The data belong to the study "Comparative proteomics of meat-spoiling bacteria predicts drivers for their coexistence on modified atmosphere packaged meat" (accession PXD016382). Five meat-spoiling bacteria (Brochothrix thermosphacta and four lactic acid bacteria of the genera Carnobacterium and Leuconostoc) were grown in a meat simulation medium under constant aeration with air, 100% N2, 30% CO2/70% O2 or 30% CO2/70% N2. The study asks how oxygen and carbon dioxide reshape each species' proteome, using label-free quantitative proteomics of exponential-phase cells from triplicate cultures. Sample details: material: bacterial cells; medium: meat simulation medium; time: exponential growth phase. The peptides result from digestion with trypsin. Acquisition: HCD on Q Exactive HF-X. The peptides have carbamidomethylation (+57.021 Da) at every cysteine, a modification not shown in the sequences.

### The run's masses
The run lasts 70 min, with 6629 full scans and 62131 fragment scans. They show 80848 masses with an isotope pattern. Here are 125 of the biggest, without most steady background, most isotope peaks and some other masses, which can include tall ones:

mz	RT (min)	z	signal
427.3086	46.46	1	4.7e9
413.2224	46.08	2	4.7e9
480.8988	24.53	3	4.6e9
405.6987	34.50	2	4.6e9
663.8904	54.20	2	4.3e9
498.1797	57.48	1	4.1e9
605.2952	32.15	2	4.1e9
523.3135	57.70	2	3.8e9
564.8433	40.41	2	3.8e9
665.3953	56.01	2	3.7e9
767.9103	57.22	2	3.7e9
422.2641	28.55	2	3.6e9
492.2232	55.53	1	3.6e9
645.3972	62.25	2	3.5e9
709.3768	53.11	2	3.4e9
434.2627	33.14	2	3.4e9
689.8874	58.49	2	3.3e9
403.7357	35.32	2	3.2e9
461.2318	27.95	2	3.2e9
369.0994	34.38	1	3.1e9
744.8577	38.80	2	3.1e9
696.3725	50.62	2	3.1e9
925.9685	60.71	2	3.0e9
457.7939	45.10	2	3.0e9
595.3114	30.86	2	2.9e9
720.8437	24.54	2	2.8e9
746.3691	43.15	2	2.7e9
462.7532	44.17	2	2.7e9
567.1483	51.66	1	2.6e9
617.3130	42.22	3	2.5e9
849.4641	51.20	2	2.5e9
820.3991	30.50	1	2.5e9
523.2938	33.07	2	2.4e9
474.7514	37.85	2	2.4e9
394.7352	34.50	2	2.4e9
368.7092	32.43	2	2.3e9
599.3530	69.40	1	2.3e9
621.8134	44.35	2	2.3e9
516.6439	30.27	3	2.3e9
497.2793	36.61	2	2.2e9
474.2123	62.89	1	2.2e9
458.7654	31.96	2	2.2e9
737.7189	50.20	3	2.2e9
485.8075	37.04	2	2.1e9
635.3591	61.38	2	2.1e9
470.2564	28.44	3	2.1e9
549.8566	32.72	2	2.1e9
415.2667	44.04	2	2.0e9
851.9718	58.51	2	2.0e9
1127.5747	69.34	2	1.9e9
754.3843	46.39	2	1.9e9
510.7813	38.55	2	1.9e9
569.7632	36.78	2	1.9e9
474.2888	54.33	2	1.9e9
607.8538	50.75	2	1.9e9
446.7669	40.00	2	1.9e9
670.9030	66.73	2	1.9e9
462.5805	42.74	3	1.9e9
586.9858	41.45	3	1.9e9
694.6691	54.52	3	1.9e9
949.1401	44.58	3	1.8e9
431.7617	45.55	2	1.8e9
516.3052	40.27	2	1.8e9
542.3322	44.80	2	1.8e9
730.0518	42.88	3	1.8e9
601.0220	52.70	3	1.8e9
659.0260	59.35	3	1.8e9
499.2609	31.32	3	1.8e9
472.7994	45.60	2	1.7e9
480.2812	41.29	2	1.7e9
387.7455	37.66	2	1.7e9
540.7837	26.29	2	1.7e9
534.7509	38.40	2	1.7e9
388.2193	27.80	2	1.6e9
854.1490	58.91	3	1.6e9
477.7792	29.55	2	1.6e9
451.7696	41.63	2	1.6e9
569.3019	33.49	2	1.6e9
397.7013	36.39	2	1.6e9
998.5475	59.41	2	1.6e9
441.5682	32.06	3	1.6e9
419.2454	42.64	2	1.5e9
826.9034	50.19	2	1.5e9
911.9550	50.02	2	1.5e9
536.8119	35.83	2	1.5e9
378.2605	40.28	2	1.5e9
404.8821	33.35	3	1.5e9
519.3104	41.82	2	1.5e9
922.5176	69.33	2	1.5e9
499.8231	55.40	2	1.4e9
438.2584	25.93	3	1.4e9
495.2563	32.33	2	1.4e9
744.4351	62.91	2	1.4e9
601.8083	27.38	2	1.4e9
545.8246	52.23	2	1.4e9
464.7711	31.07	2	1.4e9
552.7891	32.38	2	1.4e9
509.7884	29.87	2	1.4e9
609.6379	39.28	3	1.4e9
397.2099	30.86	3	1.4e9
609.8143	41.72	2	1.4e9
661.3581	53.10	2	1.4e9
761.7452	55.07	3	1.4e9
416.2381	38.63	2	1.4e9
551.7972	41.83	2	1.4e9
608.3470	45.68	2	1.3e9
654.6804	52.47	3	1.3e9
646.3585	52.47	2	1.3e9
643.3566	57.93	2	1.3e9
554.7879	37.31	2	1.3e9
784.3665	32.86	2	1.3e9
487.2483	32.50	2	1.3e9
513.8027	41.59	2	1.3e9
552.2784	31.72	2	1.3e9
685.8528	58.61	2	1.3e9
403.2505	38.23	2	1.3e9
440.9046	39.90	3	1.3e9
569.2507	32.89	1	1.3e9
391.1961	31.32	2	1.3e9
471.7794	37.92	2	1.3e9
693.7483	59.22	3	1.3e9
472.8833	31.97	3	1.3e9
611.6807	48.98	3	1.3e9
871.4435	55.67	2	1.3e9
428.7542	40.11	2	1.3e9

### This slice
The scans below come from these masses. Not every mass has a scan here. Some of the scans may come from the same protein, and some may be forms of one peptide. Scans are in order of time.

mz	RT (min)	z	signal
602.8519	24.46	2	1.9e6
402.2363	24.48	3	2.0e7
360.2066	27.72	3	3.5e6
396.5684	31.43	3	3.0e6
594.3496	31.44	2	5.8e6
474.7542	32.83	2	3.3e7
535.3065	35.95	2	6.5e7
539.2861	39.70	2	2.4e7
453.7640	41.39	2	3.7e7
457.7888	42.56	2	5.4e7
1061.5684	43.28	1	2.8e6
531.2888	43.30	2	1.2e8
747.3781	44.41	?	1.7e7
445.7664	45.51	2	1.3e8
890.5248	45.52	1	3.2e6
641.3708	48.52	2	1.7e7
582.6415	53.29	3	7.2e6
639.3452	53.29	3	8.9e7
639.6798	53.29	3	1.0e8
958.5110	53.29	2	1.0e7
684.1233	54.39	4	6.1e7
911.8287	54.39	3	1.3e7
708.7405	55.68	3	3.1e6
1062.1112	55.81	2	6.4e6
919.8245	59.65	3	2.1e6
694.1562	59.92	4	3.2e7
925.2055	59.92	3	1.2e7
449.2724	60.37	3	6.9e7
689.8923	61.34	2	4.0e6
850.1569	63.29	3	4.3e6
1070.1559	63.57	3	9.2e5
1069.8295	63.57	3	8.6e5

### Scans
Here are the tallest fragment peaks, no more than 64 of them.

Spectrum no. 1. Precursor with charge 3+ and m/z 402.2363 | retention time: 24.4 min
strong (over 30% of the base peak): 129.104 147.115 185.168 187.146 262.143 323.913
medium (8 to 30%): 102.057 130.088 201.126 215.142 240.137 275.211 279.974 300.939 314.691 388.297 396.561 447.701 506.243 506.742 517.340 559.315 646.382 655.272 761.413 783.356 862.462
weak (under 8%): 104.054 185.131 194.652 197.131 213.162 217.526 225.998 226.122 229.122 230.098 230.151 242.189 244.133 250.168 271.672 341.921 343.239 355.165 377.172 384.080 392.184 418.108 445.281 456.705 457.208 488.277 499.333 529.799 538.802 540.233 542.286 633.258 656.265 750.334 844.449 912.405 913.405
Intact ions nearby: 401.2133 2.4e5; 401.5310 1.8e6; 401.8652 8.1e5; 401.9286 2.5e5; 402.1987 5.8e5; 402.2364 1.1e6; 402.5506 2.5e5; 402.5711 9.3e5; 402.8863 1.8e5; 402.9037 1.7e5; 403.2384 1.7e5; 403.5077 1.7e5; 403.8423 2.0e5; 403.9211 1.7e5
Interpreted peaks: y1 +K 147.115, y2 +K 275.211, y3 +I 388.297, y3^2 194.652, y4 +E 517.340, y5 +E 646.382, y6 +D 761.413, y7 +T 862.462, y8^2 +I 488.277, y9^2 +T 538.802, b2 +KT 230.151, b3 +I 343.239, b5 +TD 559.315, b9^2 529.799, y1-18 129.104, y1-17 130.088, y4-18 499.333, y4-18^2 250.168, y5-18^2 314.691, y7-18 844.449, b5-17 542.286, p-17^3 396.561, imm(E) 102.057
Proposed peptide: KTITDEEIKK 0.99
Protein: ABC transporter ATP-binding protein (RAK27_10390, A0AAW9K749)

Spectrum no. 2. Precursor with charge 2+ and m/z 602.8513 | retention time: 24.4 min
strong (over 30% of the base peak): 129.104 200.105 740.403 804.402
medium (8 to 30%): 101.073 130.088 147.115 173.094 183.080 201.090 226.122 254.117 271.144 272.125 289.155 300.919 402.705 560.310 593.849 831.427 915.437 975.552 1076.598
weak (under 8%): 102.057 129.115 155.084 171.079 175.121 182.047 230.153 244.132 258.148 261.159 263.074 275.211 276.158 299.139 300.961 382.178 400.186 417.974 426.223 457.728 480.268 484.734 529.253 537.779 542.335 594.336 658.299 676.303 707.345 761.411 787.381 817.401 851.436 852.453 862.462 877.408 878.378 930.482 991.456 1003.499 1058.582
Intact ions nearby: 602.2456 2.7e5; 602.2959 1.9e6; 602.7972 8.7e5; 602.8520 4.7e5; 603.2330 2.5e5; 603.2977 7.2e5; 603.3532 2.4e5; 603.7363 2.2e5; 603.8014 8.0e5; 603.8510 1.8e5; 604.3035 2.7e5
The same neutral mass as scan 1, in a different charge state and at about the same time. Recurring here: scan 1's b2, y1, y2, y6 and y7.
Interpreted peaks: y1 +K 147.115, y2 +K 275.211, y6 761.411, y7 +T 862.462, y8 +I 975.552, y9 +T 1076.598, b2 +KT 230.153, b7 817.401, b8 +I 930.482, b9 +K 1058.582, y1-18 129.104, y1-17 130.088, p-18^2 593.849, p-17^2 594.336, imm(E) 102.057
Proposed peptide: KTITDEEIKK 0.90
Protein: ABC transporter ATP-binding protein (RAK27_10390, A0AAW9K749)

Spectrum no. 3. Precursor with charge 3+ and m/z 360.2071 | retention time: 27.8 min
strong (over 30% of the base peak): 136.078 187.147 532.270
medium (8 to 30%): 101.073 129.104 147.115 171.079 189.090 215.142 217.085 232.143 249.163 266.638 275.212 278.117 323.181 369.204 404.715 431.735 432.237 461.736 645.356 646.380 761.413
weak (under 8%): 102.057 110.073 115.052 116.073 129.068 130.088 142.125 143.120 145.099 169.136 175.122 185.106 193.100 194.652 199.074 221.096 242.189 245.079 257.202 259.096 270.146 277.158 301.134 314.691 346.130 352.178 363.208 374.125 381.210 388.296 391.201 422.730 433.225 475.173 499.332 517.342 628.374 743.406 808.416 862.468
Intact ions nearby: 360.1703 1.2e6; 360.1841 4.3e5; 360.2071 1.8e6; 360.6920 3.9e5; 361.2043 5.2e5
Interpreted peaks: y1 +K 147.115, y2 +K 275.212, y3 +I 388.296, y3^2 194.652, y4 +E 517.342, y5 +E 646.380, y6 +D 761.413, y6^2 381.210, y7 +T 862.468, y7^2 431.735, b2 +TI 215.142, y1-18 129.104, y1-17 130.088, y2-18 257.202, y4-18 499.332, y5-18 628.374, y5-18^2 314.691, y6-18 743.406, y7-18^2 422.730, a2 187.147, internal-TDE 346.130, internal-DEE 374.125, internal-TDEE 475.173, imm(E) 102.057, y7^2 iso1 432.237
Proposed peptide: TITDEEIKK via the M+2 peak 0.99
Protein: ABC transporter ATP-binding protein (RAK27_10390, A0AAW9K749)

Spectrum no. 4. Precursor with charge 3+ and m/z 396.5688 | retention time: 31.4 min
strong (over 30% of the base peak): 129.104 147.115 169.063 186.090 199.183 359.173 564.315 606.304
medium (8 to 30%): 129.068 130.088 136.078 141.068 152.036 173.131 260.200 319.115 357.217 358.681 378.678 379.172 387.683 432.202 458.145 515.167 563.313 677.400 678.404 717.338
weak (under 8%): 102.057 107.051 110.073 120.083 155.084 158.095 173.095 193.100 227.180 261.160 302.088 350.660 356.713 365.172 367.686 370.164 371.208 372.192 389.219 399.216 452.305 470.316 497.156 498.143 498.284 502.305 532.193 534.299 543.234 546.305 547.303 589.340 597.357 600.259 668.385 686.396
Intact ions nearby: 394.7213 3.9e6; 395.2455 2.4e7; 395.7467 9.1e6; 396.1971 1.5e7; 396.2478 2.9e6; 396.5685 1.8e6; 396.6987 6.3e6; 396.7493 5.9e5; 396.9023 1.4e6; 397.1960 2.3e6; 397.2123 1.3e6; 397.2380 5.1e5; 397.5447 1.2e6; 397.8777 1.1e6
Interpreted peaks: y1 +K 147.115, y2 +N 261.160, y3 +Q 389.219, y4 +I 502.305, y5 +S 589.340, b4 470.316, b6 +ES 686.396, y1-18 129.104, y1-17 130.088, y3-18 371.208, y3-17 372.192, b2-17^2 120.083, b4-18 452.305, b6-18 668.385, imm(E) 102.057
Proposed peptide: VRLTESIQNK 0.90
Protein: ABC transporter ATP-binding protein (RAK27_10390, A0AAW9K749)

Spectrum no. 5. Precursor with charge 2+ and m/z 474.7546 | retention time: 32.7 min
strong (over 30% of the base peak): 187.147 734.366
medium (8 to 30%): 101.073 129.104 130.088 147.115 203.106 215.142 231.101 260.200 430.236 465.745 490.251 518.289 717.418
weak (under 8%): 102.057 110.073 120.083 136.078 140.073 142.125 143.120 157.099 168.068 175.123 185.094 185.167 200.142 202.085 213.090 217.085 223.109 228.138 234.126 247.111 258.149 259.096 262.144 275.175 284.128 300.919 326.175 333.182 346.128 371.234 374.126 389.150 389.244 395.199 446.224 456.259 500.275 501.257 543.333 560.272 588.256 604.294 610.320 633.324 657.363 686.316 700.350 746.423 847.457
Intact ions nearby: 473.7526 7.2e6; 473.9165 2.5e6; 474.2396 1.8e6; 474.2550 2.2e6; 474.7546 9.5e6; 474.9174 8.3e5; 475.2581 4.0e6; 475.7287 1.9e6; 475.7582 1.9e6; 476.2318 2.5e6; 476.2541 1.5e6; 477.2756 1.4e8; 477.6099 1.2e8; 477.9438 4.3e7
Interpreted peaks: y1 +K 147.115, y2 +I 260.200, y3 +E 389.244, y4 +E 518.289, y6 +TD 734.366, y7 +I 847.457, b2 +TI 215.142, y1-18 129.104, y1-17 130.088, y3-18 371.234, y4-18 500.275, y4-17 501.257, a2 187.147, p-18^2 465.745, internal-TD 217.085, internal-EE-28 231.101, internal-EE 259.096, internal-TDE 346.128, internal-DEE 374.126, imm(E) 102.057
Proposed peptide: TITDEEIK 0.99
Protein: ABC transporter ATP-binding protein (RAK27_10390, A0AAW9K749)

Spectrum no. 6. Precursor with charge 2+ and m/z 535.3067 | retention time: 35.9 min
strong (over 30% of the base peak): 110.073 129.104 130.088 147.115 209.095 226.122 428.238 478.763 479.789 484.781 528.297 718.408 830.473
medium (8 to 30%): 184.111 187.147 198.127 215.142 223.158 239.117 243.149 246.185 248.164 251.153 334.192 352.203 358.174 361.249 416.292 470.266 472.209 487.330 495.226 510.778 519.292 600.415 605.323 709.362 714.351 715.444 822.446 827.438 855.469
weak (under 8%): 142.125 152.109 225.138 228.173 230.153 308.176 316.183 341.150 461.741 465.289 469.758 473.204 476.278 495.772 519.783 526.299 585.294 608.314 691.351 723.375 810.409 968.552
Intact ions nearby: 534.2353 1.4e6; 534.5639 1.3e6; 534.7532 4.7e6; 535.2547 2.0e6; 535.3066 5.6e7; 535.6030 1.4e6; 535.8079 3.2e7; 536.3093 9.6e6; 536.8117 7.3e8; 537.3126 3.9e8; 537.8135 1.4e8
Interpreted peaks: y1 +K 147.115, y2 +T 248.164, y3 +L 361.249, y4 +D 476.278, y5 +E 605.323, y6 +I 718.408, y7 +H 855.469, y7^2 428.238, y8^2 +T 478.763, b2 +LT 215.142, b3 +H 352.203, b4 +I 465.289, b6 +ED 709.362, b7 +L 822.446, y1-18 129.104, y1-17 130.088, y2-18 230.153, y8-18^2 469.758, b3-18 334.192, b6-18 691.351, a2 187.147, p-18^2 526.299, internal-HI-28 223.158, internal-TH 239.117, internal-HI 251.153, internal-HIED 495.226, imm(H) 110.073
Proposed peptide: LTHIEDLTK 0.99
Protein: ABC transporter ATP-binding protein (RAK27_10390, A0AAW9K749)

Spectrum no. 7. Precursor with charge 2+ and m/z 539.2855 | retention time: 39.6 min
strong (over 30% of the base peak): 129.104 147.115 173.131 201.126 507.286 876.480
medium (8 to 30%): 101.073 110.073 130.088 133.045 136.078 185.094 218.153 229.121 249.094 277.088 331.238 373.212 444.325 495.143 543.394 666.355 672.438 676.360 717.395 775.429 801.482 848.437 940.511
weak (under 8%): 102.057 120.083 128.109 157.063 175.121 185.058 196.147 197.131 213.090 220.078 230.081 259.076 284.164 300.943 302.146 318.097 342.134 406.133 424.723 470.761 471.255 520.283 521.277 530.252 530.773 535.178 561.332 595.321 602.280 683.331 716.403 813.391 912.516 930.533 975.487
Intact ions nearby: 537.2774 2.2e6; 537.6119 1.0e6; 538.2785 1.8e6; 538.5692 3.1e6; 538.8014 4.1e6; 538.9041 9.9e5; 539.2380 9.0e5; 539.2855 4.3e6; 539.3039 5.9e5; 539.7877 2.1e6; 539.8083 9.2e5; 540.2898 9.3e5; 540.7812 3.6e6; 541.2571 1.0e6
Interpreted peaks: y1 +K 147.115, y2 +A 218.153, y3 +L 331.238, y4 +L 444.325, y5 +V 543.394, y6 +E 672.438, y7 +E 801.482, y8 +E 930.533, b2 +M[Oxidation]E 277.088, b3 +E 406.133, b4 +E 535.178, y1-18 129.104, y1-17 130.088, y2-17 201.126, y8-18 912.516, b2-64 213.090, b2-18 259.076, b3-64 342.134, b6-64 683.331, a2 249.094, p-64^2 507.286, p-17^2 530.773, internal-EEVL 471.255, imm(E) 102.057
Proposed peptide: M[Oxidation]EEEVLLAK 0.99
Protein: ABC transporter ATP-binding protein (RAK27_10390, A0AAW9K749)

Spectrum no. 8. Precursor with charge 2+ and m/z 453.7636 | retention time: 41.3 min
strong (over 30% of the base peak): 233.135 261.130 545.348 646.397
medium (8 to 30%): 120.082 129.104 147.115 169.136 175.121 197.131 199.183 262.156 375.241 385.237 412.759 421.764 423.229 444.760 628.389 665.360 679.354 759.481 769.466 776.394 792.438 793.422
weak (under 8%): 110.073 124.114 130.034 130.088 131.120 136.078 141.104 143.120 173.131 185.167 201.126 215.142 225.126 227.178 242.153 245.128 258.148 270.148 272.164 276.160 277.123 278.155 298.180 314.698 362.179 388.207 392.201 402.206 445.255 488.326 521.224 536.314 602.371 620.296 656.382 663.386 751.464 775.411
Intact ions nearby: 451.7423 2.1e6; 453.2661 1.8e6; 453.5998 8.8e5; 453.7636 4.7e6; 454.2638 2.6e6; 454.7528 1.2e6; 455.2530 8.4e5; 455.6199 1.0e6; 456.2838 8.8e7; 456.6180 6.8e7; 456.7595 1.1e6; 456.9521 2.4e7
Interpreted peaks: y1 +R 175.121, y2 +S 262.156, y3 +I 375.241, y4 +L 488.326, y5 +G 545.348, y6 +T 646.397, y7 +L 759.481, b2 +M[Oxidation]L 261.130, b3 +T 362.179, y2-17 245.128, y6-18 628.389, y6-18^2 314.698, b2-64 197.131, b3-64 298.180, a2 233.135, p-64^2 421.764, p-18^2 444.760, p-17^2 445.255, internal-IS-28 173.131, internal-LI-28 199.183, internal-IS 201.126, internal-LT 215.142, internal-LI 227.178, internal-LTG 272.164
Proposed peptide: M[Oxidation]LTGLISR 0.99
Protein: ABC transporter ATP-binding protein (RAK27_10390, A0AAW9K749)

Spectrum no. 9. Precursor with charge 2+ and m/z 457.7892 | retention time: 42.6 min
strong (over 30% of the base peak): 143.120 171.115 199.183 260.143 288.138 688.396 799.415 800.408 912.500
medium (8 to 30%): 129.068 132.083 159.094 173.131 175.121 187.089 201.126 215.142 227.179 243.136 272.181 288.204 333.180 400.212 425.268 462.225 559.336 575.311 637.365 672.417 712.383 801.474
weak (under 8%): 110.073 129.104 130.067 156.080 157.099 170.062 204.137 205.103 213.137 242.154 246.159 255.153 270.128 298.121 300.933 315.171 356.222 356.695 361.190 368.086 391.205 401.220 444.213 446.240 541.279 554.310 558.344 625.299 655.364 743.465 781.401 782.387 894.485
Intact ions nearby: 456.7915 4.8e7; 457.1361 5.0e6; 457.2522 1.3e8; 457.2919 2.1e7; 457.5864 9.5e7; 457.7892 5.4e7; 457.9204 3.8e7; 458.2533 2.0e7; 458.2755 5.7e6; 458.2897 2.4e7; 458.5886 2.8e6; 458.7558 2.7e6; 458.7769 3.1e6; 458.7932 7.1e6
Interpreted peaks: y2 +GK 204.137, y3 +E 333.180, y4 +E 462.225, y5 +I 575.311, y6 +I 688.396, y7 +I 801.474, b2 +II 227.179, y1-18 129.104, y3-18 315.171, y4-18 444.213, a2 199.183
Proposed peptide: IIIIEEGK 0.99
Protein: ABC transporter ATP-binding protein (RAK27_10390, A0AAW9K749)
Looks chimeric with: AVTWISGTEHIR (3+), giving b2 171.115, y1 175.121, y3 425.268, y4 554.310, y5 655.364, y6 712.383, y7 799.415, y8 912.500

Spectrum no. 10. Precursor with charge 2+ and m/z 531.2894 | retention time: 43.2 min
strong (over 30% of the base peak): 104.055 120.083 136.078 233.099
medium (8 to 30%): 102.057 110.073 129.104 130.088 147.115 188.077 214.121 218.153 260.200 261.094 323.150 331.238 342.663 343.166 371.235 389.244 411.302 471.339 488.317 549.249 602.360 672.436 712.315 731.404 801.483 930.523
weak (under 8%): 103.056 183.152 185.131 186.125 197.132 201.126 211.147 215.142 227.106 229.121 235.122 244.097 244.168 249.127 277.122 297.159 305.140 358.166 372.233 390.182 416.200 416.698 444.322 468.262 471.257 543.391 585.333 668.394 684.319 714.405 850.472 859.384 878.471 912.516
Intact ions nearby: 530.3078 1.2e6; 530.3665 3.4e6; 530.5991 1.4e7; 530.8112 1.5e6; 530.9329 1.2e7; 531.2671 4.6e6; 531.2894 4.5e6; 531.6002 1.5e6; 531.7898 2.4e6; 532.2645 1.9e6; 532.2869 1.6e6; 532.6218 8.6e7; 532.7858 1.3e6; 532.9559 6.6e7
Against scan 7, the neutral mass is about 15.99 Da lighter. Shared peaks include scan 7's y1, y2, y3, y4, y5, y6, y7 and y8. Moved by the same mass: scan 7's b2 to 261.094.
Interpreted peaks: y1 +K 147.115, y2 +A 218.153, y3 +L 331.238, y4 +L 444.322, y5 +V 543.391, y6 +E 672.436, y7 +E 801.483, y8 +E 930.523, b2 +ME 261.094, y1-18 129.104, y1-17 130.088, y2-17 201.126, y8-18 912.516, a2 233.099, internal-EEV 358.166, imm(E) 102.057, imm(M) 104.055
Proposed peptide: MEEEVLLAK 0.99
Protein: ABC transporter ATP-binding protein (RAK27_10390, A0AAW9K749)

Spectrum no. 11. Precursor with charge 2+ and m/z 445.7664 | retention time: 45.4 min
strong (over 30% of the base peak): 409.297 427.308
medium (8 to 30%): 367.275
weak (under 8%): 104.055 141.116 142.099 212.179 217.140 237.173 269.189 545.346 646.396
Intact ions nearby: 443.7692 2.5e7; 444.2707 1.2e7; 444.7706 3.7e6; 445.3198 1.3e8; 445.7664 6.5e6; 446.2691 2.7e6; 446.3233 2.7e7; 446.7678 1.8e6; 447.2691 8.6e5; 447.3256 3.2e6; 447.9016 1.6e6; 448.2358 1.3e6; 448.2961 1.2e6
Interpreted peaks: y5 545.346, y6 +T 646.396, a2 217.140, imm(M) 104.055
Proposed peptide: MLTGLISR 0.90
Protein: ABC transporter ATP-binding protein (RAK27_10390, A0AAW9K749)

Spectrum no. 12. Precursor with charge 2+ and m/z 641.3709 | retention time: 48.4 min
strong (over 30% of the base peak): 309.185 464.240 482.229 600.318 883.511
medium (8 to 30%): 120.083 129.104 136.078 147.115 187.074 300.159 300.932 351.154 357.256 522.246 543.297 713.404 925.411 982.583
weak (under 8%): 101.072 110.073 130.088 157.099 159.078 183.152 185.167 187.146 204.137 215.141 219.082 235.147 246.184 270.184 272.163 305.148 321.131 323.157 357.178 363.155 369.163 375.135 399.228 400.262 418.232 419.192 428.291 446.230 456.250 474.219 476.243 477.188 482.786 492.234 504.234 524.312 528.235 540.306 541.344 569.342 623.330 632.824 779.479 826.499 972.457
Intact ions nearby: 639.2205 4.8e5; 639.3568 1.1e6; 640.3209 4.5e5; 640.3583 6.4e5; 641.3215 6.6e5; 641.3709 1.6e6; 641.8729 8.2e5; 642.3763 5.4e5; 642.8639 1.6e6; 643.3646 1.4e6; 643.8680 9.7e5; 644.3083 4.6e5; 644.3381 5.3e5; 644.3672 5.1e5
Interpreted peaks: y1 +K 147.115, y2 +G 204.137, y6 543.297, y7 +G 600.318, y8 +L 713.404, y10 +GL 883.511, y11 +V 982.583, b2 +GE 187.074, b3 +I 300.159, b4 +V 399.228, b5 +G 456.250, b6 +L 569.342, y1-18 129.104, y1-17 130.088, a2 159.078, a3 272.163, a6 541.344, internal-IVG 270.184
Proposed peptide: GEIVGLLGPNGAGK 0.99
Protein: ABC transporter ATP-binding protein (RAK27_10390, A0AAW9K749)

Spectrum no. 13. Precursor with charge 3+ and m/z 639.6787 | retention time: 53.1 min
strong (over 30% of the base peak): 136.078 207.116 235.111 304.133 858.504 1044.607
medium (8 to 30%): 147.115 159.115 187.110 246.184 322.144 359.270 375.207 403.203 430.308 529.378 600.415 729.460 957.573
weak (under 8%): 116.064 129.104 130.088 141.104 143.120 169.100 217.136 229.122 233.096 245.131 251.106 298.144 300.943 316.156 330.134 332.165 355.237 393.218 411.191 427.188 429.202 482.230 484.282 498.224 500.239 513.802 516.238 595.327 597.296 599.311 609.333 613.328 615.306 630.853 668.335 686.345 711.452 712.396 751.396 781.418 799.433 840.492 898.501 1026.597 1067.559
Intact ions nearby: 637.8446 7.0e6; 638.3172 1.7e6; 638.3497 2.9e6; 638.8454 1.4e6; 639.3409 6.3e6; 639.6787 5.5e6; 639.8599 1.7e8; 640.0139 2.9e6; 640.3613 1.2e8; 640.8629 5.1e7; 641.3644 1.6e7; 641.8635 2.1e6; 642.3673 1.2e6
Interpreted peaks: y9 1067.559, y13^2 751.396, a2 143.120, imm(Y) 136.078
Proposed peptide: GIPFYGITPHVSTLEER via the M+1 peak 0.35
Protein: ABC transporter ATP-binding protein (RAK27_10390, A0AAW9K749), if the peptide is right

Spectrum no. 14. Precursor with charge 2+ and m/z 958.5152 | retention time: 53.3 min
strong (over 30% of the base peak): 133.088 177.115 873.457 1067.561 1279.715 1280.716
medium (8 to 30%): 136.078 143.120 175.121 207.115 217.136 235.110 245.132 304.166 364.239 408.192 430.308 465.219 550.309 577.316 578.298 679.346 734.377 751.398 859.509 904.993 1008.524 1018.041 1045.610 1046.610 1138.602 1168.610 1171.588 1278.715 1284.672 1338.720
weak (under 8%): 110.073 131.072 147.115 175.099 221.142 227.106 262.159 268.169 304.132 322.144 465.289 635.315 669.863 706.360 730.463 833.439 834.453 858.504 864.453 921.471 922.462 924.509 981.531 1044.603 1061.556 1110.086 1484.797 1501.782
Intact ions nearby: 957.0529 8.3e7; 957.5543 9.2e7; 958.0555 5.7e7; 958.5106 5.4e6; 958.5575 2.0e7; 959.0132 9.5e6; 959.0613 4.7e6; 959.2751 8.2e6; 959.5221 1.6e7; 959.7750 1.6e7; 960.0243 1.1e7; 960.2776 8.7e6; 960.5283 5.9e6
Interpreted peaks: y1 +R 175.121, y2 +E 304.166, y6 734.377, y7 +V 833.439, y9 +PH 1067.561, y10 +T 1168.610, y12 +GI 1338.720, y12^2 669.863, y13 +Y 1501.782, y13^2 751.398, y15^2 +PF 873.457, b3 +GIP 268.169, y15-18^2 864.453, a2 143.120, internal-PFYG 465.219, imm(H) 110.073, imm(Y) 136.078
Proposed peptide: GIPFYGITPHVSTLEER 0.99
Protein: ABC transporter ATP-binding protein (RAK27_10390, A0AAW9K749)

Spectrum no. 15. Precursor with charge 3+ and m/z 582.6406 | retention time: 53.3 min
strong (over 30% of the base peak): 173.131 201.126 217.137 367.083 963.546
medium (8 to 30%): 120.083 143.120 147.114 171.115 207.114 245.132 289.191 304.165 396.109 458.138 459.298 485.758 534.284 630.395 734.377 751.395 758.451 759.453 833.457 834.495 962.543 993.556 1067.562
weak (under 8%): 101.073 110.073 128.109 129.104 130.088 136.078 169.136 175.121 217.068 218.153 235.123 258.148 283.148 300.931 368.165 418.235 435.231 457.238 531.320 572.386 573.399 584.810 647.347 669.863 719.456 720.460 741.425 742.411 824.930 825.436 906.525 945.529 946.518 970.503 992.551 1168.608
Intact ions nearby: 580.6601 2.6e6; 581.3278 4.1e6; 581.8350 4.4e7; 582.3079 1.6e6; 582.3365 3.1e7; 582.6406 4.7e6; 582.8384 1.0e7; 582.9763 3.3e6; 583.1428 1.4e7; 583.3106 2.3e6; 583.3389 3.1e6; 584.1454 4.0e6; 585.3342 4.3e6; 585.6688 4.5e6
Compared with scan 14, this peptide measures about 170.12 Da lighter. The two peak together, so the shorter may have broken off the longer in the ion source. The peaks in common include that scan's y1, y2, y6, y9, y10, y12^2 and y13^2.
Interpreted peaks: y1 +R 175.121, y2 +E 304.165, y5 +TLE 647.347, y6 +S 734.377, y8 +HV 970.503, y8^2 485.758, y9 +P 1067.562, y9^2 534.284, y10 +T 1168.608, y10^2 584.810, y12^2 +GI 669.863, y13^2 +Y 751.395, y14^2 +F 824.930, b2 +PF 245.132, b8^2 457.238, a2 217.137, internal-FYG 368.165, internal-YGIT 435.231, imm(H) 110.073, imm(F) 120.083, imm(Y) 136.078, y14^2 iso1 825.436
Proposed peptide: PFYGITPHVSTLEER 0.99
Protein: ABC transporter ATP-binding protein (RAK27_10390, A0AAW9K749)

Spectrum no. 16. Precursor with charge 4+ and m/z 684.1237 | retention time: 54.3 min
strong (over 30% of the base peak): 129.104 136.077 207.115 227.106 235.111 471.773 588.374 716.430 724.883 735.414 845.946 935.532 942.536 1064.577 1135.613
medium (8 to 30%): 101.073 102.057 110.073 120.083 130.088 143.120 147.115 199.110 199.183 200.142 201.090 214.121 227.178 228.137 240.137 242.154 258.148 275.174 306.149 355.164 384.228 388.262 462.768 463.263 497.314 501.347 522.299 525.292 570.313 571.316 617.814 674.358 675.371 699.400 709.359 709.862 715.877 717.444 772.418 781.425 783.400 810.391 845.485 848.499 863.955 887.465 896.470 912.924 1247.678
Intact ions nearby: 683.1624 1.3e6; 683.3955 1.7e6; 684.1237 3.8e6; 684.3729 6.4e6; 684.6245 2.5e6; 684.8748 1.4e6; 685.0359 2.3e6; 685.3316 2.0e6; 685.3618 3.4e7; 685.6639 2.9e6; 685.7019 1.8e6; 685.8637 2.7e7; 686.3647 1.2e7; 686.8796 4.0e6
Interpreted peaks: y1 +K 147.115, y2 +Q 275.174, y3 +L 388.262, y4 +L 501.347, y5 +S 588.374, y7 +EQ 845.485, y8 +P 942.536, y8^2 471.773, y9^2 +T 522.299, b11^2 617.814, b12^2 +I 674.358, b13^2 +T 724.883, b14^2 +I 781.425, b15^2 +E 845.946, b16^2 +T 896.470, y1-18 129.104, y1-17 130.088, y2-17 258.148, y8-18^2 462.768, y8-17^2 463.263, b13-18^2 715.877, b14-18^2 772.418, b16-18^2 887.465, internal-TP 199.110, internal-LL-28 199.183, internal-PE 227.106, internal-LL 227.178, internal-LQ 242.154, internal-PEQ 355.164, imm(Q) 101.073, imm(E) 102.057, imm(H) 110.073
Proposed peptide: ADEKPENSLLHITIETPEQSLLQK 0.98
Protein: ABC transporter ATP-binding protein (RAK27_10390, A0AAW9K749)

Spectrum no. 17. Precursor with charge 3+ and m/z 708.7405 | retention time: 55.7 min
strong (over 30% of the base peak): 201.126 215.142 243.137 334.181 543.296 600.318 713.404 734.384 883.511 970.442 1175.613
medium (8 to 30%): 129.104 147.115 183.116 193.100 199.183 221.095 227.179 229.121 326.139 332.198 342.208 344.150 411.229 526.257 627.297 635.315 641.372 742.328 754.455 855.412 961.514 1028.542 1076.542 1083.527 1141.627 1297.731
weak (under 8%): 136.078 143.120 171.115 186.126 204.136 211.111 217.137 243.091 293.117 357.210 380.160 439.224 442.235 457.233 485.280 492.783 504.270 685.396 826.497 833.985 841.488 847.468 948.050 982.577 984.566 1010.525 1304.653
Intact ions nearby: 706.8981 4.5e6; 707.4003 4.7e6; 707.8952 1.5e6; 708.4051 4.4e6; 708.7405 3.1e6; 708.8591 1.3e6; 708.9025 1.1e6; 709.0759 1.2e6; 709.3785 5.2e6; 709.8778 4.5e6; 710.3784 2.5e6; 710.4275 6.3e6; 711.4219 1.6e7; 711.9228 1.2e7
Interpreted peaks: y1 +K 147.115, y2 +G 204.136, y4 +GA 332.198, y6 +PN 543.296, y7 +G 600.318, y8 +L 713.404, y8^2 357.210, y9 +L 826.497, y10 +G 883.511, y11 +V 982.577, y14^2 +GEI 641.372, y18^2 833.985, y20^2 +DI 948.050, b2 +EV 229.121, b3 +D 344.150, b4 +I 457.233, b10 1028.542, b11 +I 1141.627, b13 +VG 1297.731, y1-18 129.104, y2-18 186.126, b2-18 211.111, b3-18 326.139, b4-18 439.224, b5-18 526.257, b10-18 1010.525, a2 201.126, internal-EIV 342.208
Proposed peptide: EVDISIGKGEIVGLLGPNGAGK via the M+1 peak 0.99
Protein: ABC transporter ATP-binding protein (RAK27_10390, A0AAW9K749)

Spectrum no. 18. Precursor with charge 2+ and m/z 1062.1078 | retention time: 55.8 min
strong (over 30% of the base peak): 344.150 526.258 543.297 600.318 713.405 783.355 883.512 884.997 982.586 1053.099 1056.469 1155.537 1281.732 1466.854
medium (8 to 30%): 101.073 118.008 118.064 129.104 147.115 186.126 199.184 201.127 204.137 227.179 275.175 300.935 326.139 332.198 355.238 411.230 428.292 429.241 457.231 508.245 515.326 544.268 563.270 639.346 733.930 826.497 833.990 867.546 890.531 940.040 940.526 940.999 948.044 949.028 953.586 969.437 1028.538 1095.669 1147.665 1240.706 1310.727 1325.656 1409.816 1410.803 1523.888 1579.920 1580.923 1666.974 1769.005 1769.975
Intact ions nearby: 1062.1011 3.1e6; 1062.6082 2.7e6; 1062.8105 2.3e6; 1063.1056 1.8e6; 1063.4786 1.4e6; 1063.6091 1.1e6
Relative to scan 12, this peptide measures about 841.47 Da heavier. Shared peaks include that scan's y1, y2, y6, y7, y8, y10 and y11. Moved by the same mass: scan 12's b2 to 1028.538 (b10 here), b4 to 1240.706 (b12 here), b6 to 1410.803 (b14 here).
Interpreted peaks: y1 +K 147.115, y2 +G 204.137, y3 +A 275.175, y4 +G 332.198, y6 +PN 543.297, y7 +G 600.318, y8 +L 713.405, y9 +L 826.497, y10 +G 883.512, y11 +V 982.586, y12 +I 1095.669, y14 +GE 1281.732, y16 +GK 1466.854, y16^2 733.930, y18 +SI 1666.974, y18^2 833.990, y19^2 +I 890.531, y20^2 +D 948.044, b3 +EVD 344.150, b4 +I 457.231, b5 +S 544.268, b10 1028.538, b12 +IV 1240.706, b14 +GL 1410.803, b15 +L 1523.888, b16 +G 1580.923, y1-18 129.104, y2-18 186.126, b3-18 326.139, b5-18 526.258, b6-18 639.346, a2 201.127, a4 429.241, p-18^2 1053.099
Proposed peptide: EVDISIGKGEIVGLLGPNGAGK 0.99
Protein: ABC transporter ATP-binding protein (RAK27_10390, A0AAW9K749)
Looks chimeric with: LIQPTFIYGHPVEISPLAK (2+), giving b2 227.179, b3 355.238, y4 428.292, y5 515.326, y9 953.586, y11 1147.665, y12 1310.727

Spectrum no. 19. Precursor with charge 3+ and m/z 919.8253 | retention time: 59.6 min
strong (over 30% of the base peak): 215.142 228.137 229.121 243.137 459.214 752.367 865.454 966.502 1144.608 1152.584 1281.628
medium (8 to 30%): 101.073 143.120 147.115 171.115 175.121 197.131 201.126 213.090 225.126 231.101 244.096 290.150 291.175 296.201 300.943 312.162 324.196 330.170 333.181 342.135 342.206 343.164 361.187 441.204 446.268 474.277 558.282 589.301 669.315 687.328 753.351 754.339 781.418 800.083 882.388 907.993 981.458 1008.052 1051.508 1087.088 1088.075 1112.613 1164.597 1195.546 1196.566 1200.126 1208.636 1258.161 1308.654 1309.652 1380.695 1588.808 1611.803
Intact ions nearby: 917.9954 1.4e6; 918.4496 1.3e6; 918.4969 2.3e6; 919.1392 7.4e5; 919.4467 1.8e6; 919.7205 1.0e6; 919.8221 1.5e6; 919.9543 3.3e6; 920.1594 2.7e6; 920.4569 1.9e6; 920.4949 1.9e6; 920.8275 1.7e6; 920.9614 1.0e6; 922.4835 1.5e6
Interpreted peaks: y1 +K 147.115, y3 +AD 333.181, y4 +L 446.268, y9 1051.508, y10 +L 1164.597, y14 1588.808, y16^2 +LI 907.993, y18^2 +SI 1008.052, y20^2 +GT 1087.088, y21^2 +D 1144.608, y22^2 +Q 1208.636, y23^2 +V 1258.161, b2 +EI 243.137, b3 +V 342.206, y22-17^2 1200.126, b2-18 225.126, b3-18 324.196, a2 215.142, internal-VQD 343.164, imm(Q) 101.073
Proposed peptide: EIVQDGTSILISSHLLSEM[Oxidation]ELLADK 0.99
Protein: ABC transporter ATP-binding protein (RAK27_10390, A0AAW9K749)
Looks chimeric with: VETEVEWTLYDLADR (2+), giving y1 175.121, b2 229.121, y2 290.150, b3 330.170, y3 361.187, b4 459.214, y4 474.277, b5 558.282, y5 589.301, b6 687.328, y6 752.367, y7 865.454, y8 966.502, y9 1152.584, y10 1281.628, y11 1380.695

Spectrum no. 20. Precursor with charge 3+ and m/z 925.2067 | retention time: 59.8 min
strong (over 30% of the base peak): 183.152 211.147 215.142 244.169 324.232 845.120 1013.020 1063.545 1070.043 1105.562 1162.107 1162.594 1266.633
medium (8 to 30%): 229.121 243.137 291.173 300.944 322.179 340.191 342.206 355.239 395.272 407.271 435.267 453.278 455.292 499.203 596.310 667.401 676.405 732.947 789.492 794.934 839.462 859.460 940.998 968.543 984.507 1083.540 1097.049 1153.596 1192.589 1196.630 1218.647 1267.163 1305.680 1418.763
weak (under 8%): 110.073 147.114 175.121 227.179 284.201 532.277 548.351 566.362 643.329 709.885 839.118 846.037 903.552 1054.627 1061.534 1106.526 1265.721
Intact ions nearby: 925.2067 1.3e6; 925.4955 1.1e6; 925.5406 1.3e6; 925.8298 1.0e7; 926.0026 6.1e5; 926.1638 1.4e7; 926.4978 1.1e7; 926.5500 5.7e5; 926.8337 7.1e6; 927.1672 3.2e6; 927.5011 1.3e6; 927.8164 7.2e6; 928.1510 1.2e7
Interpreted peaks: y1 +K 147.114, y2 +P 244.169, y10 1083.540, y11 +L 1196.630, b3 +LGI 284.201, b4 +A 355.239, b10 1054.627, b13^2 +PSL 676.405, b14^2 +L 732.947, b15^2 +I 789.492, b16^2 +L 846.037, b17^2 +D 903.552, b24^2 1265.721, b13-18^2 667.401, imm(H) 110.073
Proposed peptide: LGIAQAIIHHPSLLILDEPLNGVDPK 0.90
Protein: ABC transporter ATP-binding protein (RAK27_10390, A0AAW9K749)

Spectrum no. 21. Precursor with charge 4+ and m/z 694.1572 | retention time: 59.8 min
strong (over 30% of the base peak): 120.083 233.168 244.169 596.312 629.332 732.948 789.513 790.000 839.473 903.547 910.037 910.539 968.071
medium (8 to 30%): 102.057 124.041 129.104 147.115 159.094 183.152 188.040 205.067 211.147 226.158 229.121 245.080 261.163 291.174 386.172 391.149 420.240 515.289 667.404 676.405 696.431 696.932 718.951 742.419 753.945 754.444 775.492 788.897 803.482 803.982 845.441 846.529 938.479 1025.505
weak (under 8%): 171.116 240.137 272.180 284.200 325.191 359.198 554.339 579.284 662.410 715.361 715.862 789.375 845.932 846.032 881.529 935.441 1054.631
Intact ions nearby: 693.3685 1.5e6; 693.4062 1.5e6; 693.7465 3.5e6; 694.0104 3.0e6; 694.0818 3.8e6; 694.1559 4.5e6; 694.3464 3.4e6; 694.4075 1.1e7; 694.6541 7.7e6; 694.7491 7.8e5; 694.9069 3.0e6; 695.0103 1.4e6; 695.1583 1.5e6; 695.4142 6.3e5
Same neutral mass as scan 20, in a different charge state and at about the same time. The peaks in common include scan 20's b3, b10, b13^2, b14^2, b16^2, b17^2, y1 and y2.
Interpreted peaks: y1 +K 147.115, y2 +P 244.169, y3 +D 359.198, y5 +GV 515.289, y6 +N 629.332, y7 +L 742.419, y8 +P 839.473, y8^2 420.240, b2 +LG 171.116, b3 +I 284.200, b6 +AQA 554.339, b10 1054.631, b13^2 +PSL 676.405, b14^2 +L 732.948, b16^2 +IL 846.032, b17^2 +D 903.547, b18^2 +E 968.071, y1-18 129.104, y2-18 226.158, b13-18^2 667.404, internal-PLN 325.191, internal-NGVD 386.172, internal-PLNGVD 596.312, imm(E) 102.057, b16^2 iso1 846.529
Proposed peptide: LGIAQAIIHHPSLLILDEPLNGVDPK 0.99
Protein: ABC transporter ATP-binding protein (RAK27_10390, A0AAW9K749)

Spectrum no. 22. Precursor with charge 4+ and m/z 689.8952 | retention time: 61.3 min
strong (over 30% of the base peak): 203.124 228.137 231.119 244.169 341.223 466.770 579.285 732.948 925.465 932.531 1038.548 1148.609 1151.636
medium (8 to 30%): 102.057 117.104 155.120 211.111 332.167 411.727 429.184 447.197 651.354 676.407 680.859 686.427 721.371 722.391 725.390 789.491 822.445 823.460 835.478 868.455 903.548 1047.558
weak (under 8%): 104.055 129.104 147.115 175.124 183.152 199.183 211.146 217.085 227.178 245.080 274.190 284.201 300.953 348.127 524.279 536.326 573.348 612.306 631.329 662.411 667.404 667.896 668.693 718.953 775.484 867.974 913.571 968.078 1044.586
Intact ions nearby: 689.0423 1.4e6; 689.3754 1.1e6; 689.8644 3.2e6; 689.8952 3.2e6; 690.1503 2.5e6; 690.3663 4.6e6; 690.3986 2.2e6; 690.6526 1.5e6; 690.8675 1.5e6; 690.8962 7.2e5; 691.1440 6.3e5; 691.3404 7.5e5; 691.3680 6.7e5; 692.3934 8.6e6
Interpreted peaks: y1 +K 147.115, y2 +P 244.169, y6 612.306, y7 +L 725.390, y8 +P 822.445, y8^2 411.727, b3 +LGI 284.201, b13^2 676.407, b14^2 +L 732.948, b15^2 +I 789.491, b17^2 +LD 903.548, b18^2 +E 968.078, y1-18 129.104, b6-18 536.326, b13-18^2 667.404, b13-17^2 667.896, imm(E) 102.057
Proposed peptide: LGIAQAIIHHPSLLILDEPLN[Ammonia-loss]GVDPK 0.35
Protein: ABC transporter ATP-binding protein (RAK27_10390, A0AAW9K749), if the peptide is right

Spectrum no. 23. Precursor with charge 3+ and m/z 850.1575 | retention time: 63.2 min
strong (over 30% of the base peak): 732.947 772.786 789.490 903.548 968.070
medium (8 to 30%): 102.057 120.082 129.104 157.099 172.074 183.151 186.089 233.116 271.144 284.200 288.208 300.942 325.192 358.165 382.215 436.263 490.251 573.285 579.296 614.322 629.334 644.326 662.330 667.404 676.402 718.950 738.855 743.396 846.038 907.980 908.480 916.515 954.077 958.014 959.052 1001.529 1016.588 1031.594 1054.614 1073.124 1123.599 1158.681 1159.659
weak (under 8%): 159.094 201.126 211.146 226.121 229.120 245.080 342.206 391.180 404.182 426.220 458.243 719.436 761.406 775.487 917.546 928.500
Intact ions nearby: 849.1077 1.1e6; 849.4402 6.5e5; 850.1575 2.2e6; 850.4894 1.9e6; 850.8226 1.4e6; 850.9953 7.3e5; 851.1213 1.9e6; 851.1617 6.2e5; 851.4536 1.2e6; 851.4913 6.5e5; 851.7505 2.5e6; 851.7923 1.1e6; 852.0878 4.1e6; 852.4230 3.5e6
Against scan 20, the neutral mass is about 225.15 Da lighter. The peaks in common include that scan's b3, b13^2, b14^2, b15^2, b16^2 and b17^2.
Interpreted peaks: y2 +VD 233.116, y4 +NG 404.182, y6 +PL 614.322, b3 +LGI 284.200, b13^2 676.402, b14^2 +L 732.947, b15^2 +I 789.490, b16^2 +L 846.038, b17^2 +D 903.548, b18^2 +E 968.070, b19^2 +P 1016.588, b20^2 +L 1073.124, b22^2 +NG 1158.681, b13-18^2 667.404, b18-18^2 959.052, internal-AQA 271.144, internal-PLN 325.192, internal-ILD 342.206, internal-LDE 358.165, internal-PLNG 382.215, imm(E) 102.057
Proposed peptide: LGIAQAIIHHPSLLILDEPLNGVD 0.99
Protein: ABC transporter ATP-binding protein (RAK27_10390, A0AAW9K749)

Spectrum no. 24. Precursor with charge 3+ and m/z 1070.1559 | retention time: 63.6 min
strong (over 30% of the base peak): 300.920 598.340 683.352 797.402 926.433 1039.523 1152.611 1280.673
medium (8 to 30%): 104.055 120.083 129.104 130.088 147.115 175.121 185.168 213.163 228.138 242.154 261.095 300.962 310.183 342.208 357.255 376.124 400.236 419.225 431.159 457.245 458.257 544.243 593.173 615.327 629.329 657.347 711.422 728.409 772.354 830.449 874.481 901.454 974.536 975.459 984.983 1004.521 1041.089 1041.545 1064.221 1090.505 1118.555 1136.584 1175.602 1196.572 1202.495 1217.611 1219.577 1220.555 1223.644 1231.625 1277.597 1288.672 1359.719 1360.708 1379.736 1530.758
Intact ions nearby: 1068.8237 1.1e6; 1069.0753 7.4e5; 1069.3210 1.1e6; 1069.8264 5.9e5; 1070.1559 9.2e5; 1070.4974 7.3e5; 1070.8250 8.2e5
Interpreted peaks: y1 +K 147.115, y2 +Y 310.183, y3 +F 457.245, y5 +PE 683.352, y6 +N 797.402, y7 +E 926.433, y8 +I 1039.523, y9 +I 1152.611, y10 +A 1223.644, y11 +G 1280.673, y12 +V 1379.736, b2 +IN 228.138, b5 +SND 544.243, b7 +LD 772.354, b10 +GNF 1090.505, y1-18 129.104, y1-17 130.088, b11-17 1202.495, internal-GAI 242.154, internal-NSND 431.159, imm(M) 104.055, imm(F) 120.083
Proposed peptide: INSNDLDGNFEGCM[Oxidation]EDVGAIIENPEFYK via the M+2 peak 0.90
Protein: ABC transporter ATP-binding protein (RAK27_10390, A0AAW9K749)

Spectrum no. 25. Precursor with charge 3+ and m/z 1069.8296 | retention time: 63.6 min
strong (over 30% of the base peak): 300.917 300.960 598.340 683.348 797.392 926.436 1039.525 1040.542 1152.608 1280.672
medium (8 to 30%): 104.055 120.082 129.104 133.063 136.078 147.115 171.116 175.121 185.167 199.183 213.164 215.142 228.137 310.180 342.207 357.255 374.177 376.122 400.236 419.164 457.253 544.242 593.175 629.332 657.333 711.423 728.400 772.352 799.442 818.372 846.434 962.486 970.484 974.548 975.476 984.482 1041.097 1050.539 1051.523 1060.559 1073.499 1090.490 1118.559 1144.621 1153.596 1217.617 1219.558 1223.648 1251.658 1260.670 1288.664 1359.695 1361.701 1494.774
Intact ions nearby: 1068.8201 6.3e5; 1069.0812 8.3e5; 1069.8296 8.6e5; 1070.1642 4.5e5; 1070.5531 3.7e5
Interpreted peaks: y1 +K 147.115, y2 +Y 310.180, y3 +F 457.253, y5 +PE 683.348, y6 +N 797.392, y7 +E 926.436, y8 +I 1039.525, y9 +I 1152.608, y10 +A 1223.648, y11 +G 1280.672, y13 +DV 1494.774, b2 +IN 228.137, b5 +SND 544.242, b6 +L 657.333, b7 +D 772.352, b10 +GNF 1090.490, y1-18 129.104, a6 629.332, internal-PEF 374.177, imm(M) 104.055, imm(F) 120.082, imm(Y) 136.078
Proposed peptide: INSNDLDGNFEGCM[Oxidation]EDVGAIIENPEFYK via the M+1 peak 0.90
Protein: ABC transporter ATP-binding protein (RAK27_10390, A0AAW9K749)

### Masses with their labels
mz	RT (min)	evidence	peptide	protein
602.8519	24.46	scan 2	KTITDEEIKK	ABC transporter ATP-binding protein (A0AAW9K749)
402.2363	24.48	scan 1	KTITDEEIKK	ABC transporter ATP-binding protein (A0AAW9K749)
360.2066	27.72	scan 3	TITDEEIKK via the M+2 peak	ABC transporter ATP-binding protein (A0AAW9K749)
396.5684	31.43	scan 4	VRLTESIQNK	ABC transporter ATP-binding protein (A0AAW9K749)
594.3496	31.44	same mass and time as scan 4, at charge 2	VRLTESIQNK	ABC transporter ATP-binding protein (A0AAW9K749)
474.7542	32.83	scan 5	TITDEEIK	ABC transporter ATP-binding protein (A0AAW9K749)
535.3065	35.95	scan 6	LTHIEDLTK	ABC transporter ATP-binding protein (A0AAW9K749)
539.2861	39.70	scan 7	M[Oxidation]EEEVLLAK	ABC transporter ATP-binding protein (A0AAW9K749)
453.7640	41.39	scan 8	M[Oxidation]LTGLISR	ABC transporter ATP-binding protein (A0AAW9K749)
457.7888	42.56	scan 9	IIIIEEGK	ABC transporter ATP-binding protein (A0AAW9K749)
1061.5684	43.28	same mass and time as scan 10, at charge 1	MEEEVLLAK	ABC transporter ATP-binding protein (A0AAW9K749)
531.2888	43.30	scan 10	MEEEVLLAK	ABC transporter ATP-binding protein (A0AAW9K749)
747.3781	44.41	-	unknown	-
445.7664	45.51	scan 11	MLTGLISR	ABC transporter ATP-binding protein (A0AAW9K749)
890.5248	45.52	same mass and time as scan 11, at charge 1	MLTGLISR	ABC transporter ATP-binding protein (A0AAW9K749)
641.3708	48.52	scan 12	GEIVGLLGPNGAGK	ABC transporter ATP-binding protein (A0AAW9K749)
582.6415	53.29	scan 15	PFYGITPHVSTLEER	ABC transporter ATP-binding protein (A0AAW9K749)
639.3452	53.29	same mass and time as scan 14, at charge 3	GIPFYGITPHVSTLEER	ABC transporter ATP-binding protein (A0AAW9K749)
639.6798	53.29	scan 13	GIPFYGITPHVSTLEER via the M+1 peak (only a guess)	ABC transporter ATP-binding protein (A0AAW9K749), if the peptide is right
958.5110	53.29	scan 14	GIPFYGITPHVSTLEER	ABC transporter ATP-binding protein (A0AAW9K749)
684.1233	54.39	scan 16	ADEKPENSLLHITIETPEQSLLQK	ABC transporter ATP-binding protein (A0AAW9K749)
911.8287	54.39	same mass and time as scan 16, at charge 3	ADEKPENSLLHITIETPEQSLLQK	ABC transporter ATP-binding protein (A0AAW9K749)
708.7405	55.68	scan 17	EVDISIGKGEIVGLLGPNGAGK via the M+1 peak	ABC transporter ATP-binding protein (A0AAW9K749)
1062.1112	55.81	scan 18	EVDISIGKGEIVGLLGPNGAGK	ABC transporter ATP-binding protein (A0AAW9K749)
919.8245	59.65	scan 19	EIVQDGTSILISSHLLSEM[Oxidation]ELLADK	ABC transporter ATP-binding protein (A0AAW9K749)
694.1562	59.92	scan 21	LGIAQAIIHHPSLLILDEPLNGVDPK	ABC transporter ATP-binding protein (A0AAW9K749)
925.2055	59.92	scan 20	LGIAQAIIHHPSLLILDEPLNGVDPK	ABC transporter ATP-binding protein (A0AAW9K749)
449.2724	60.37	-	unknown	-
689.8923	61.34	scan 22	LGIAQAIIHHPSLLILDEPLN[Ammonia-loss]GVDPK (only a guess)	ABC transporter ATP-binding protein (A0AAW9K749), if the peptide is right
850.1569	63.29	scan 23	LGIAQAIIHHPSLLILDEPLNGVD	ABC transporter ATP-binding protein (A0AAW9K749)
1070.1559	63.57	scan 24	INSNDLDGNFEGCM[Oxidation]EDVGAIIENPEFYK via the M+2 peak	ABC transporter ATP-binding protein (A0AAW9K749)
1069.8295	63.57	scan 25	INSNDLDGNFEGCM[Oxidation]EDVGAIIENPEFYK via the M+1 peak	ABC transporter ATP-binding protein (A0AAW9K749)

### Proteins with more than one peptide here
- Scans 1, 2, 3, 4, 5, 6, 7, 8, 9, 10, 11, 12, 14, 15, 16, 17, 18, 19, 20, 21, 23, 24 and 25: 17 peptides of ABC transporter ATP-binding protein (RAK27_10390, A0AAW9K749). These scans cover residues 1-9, 23-44, 50-57, 64-91, 108-117, 122-131, 143-168, 179-244 and 281-297 of its 308 residues. Scans 13 and 22 may belong here too.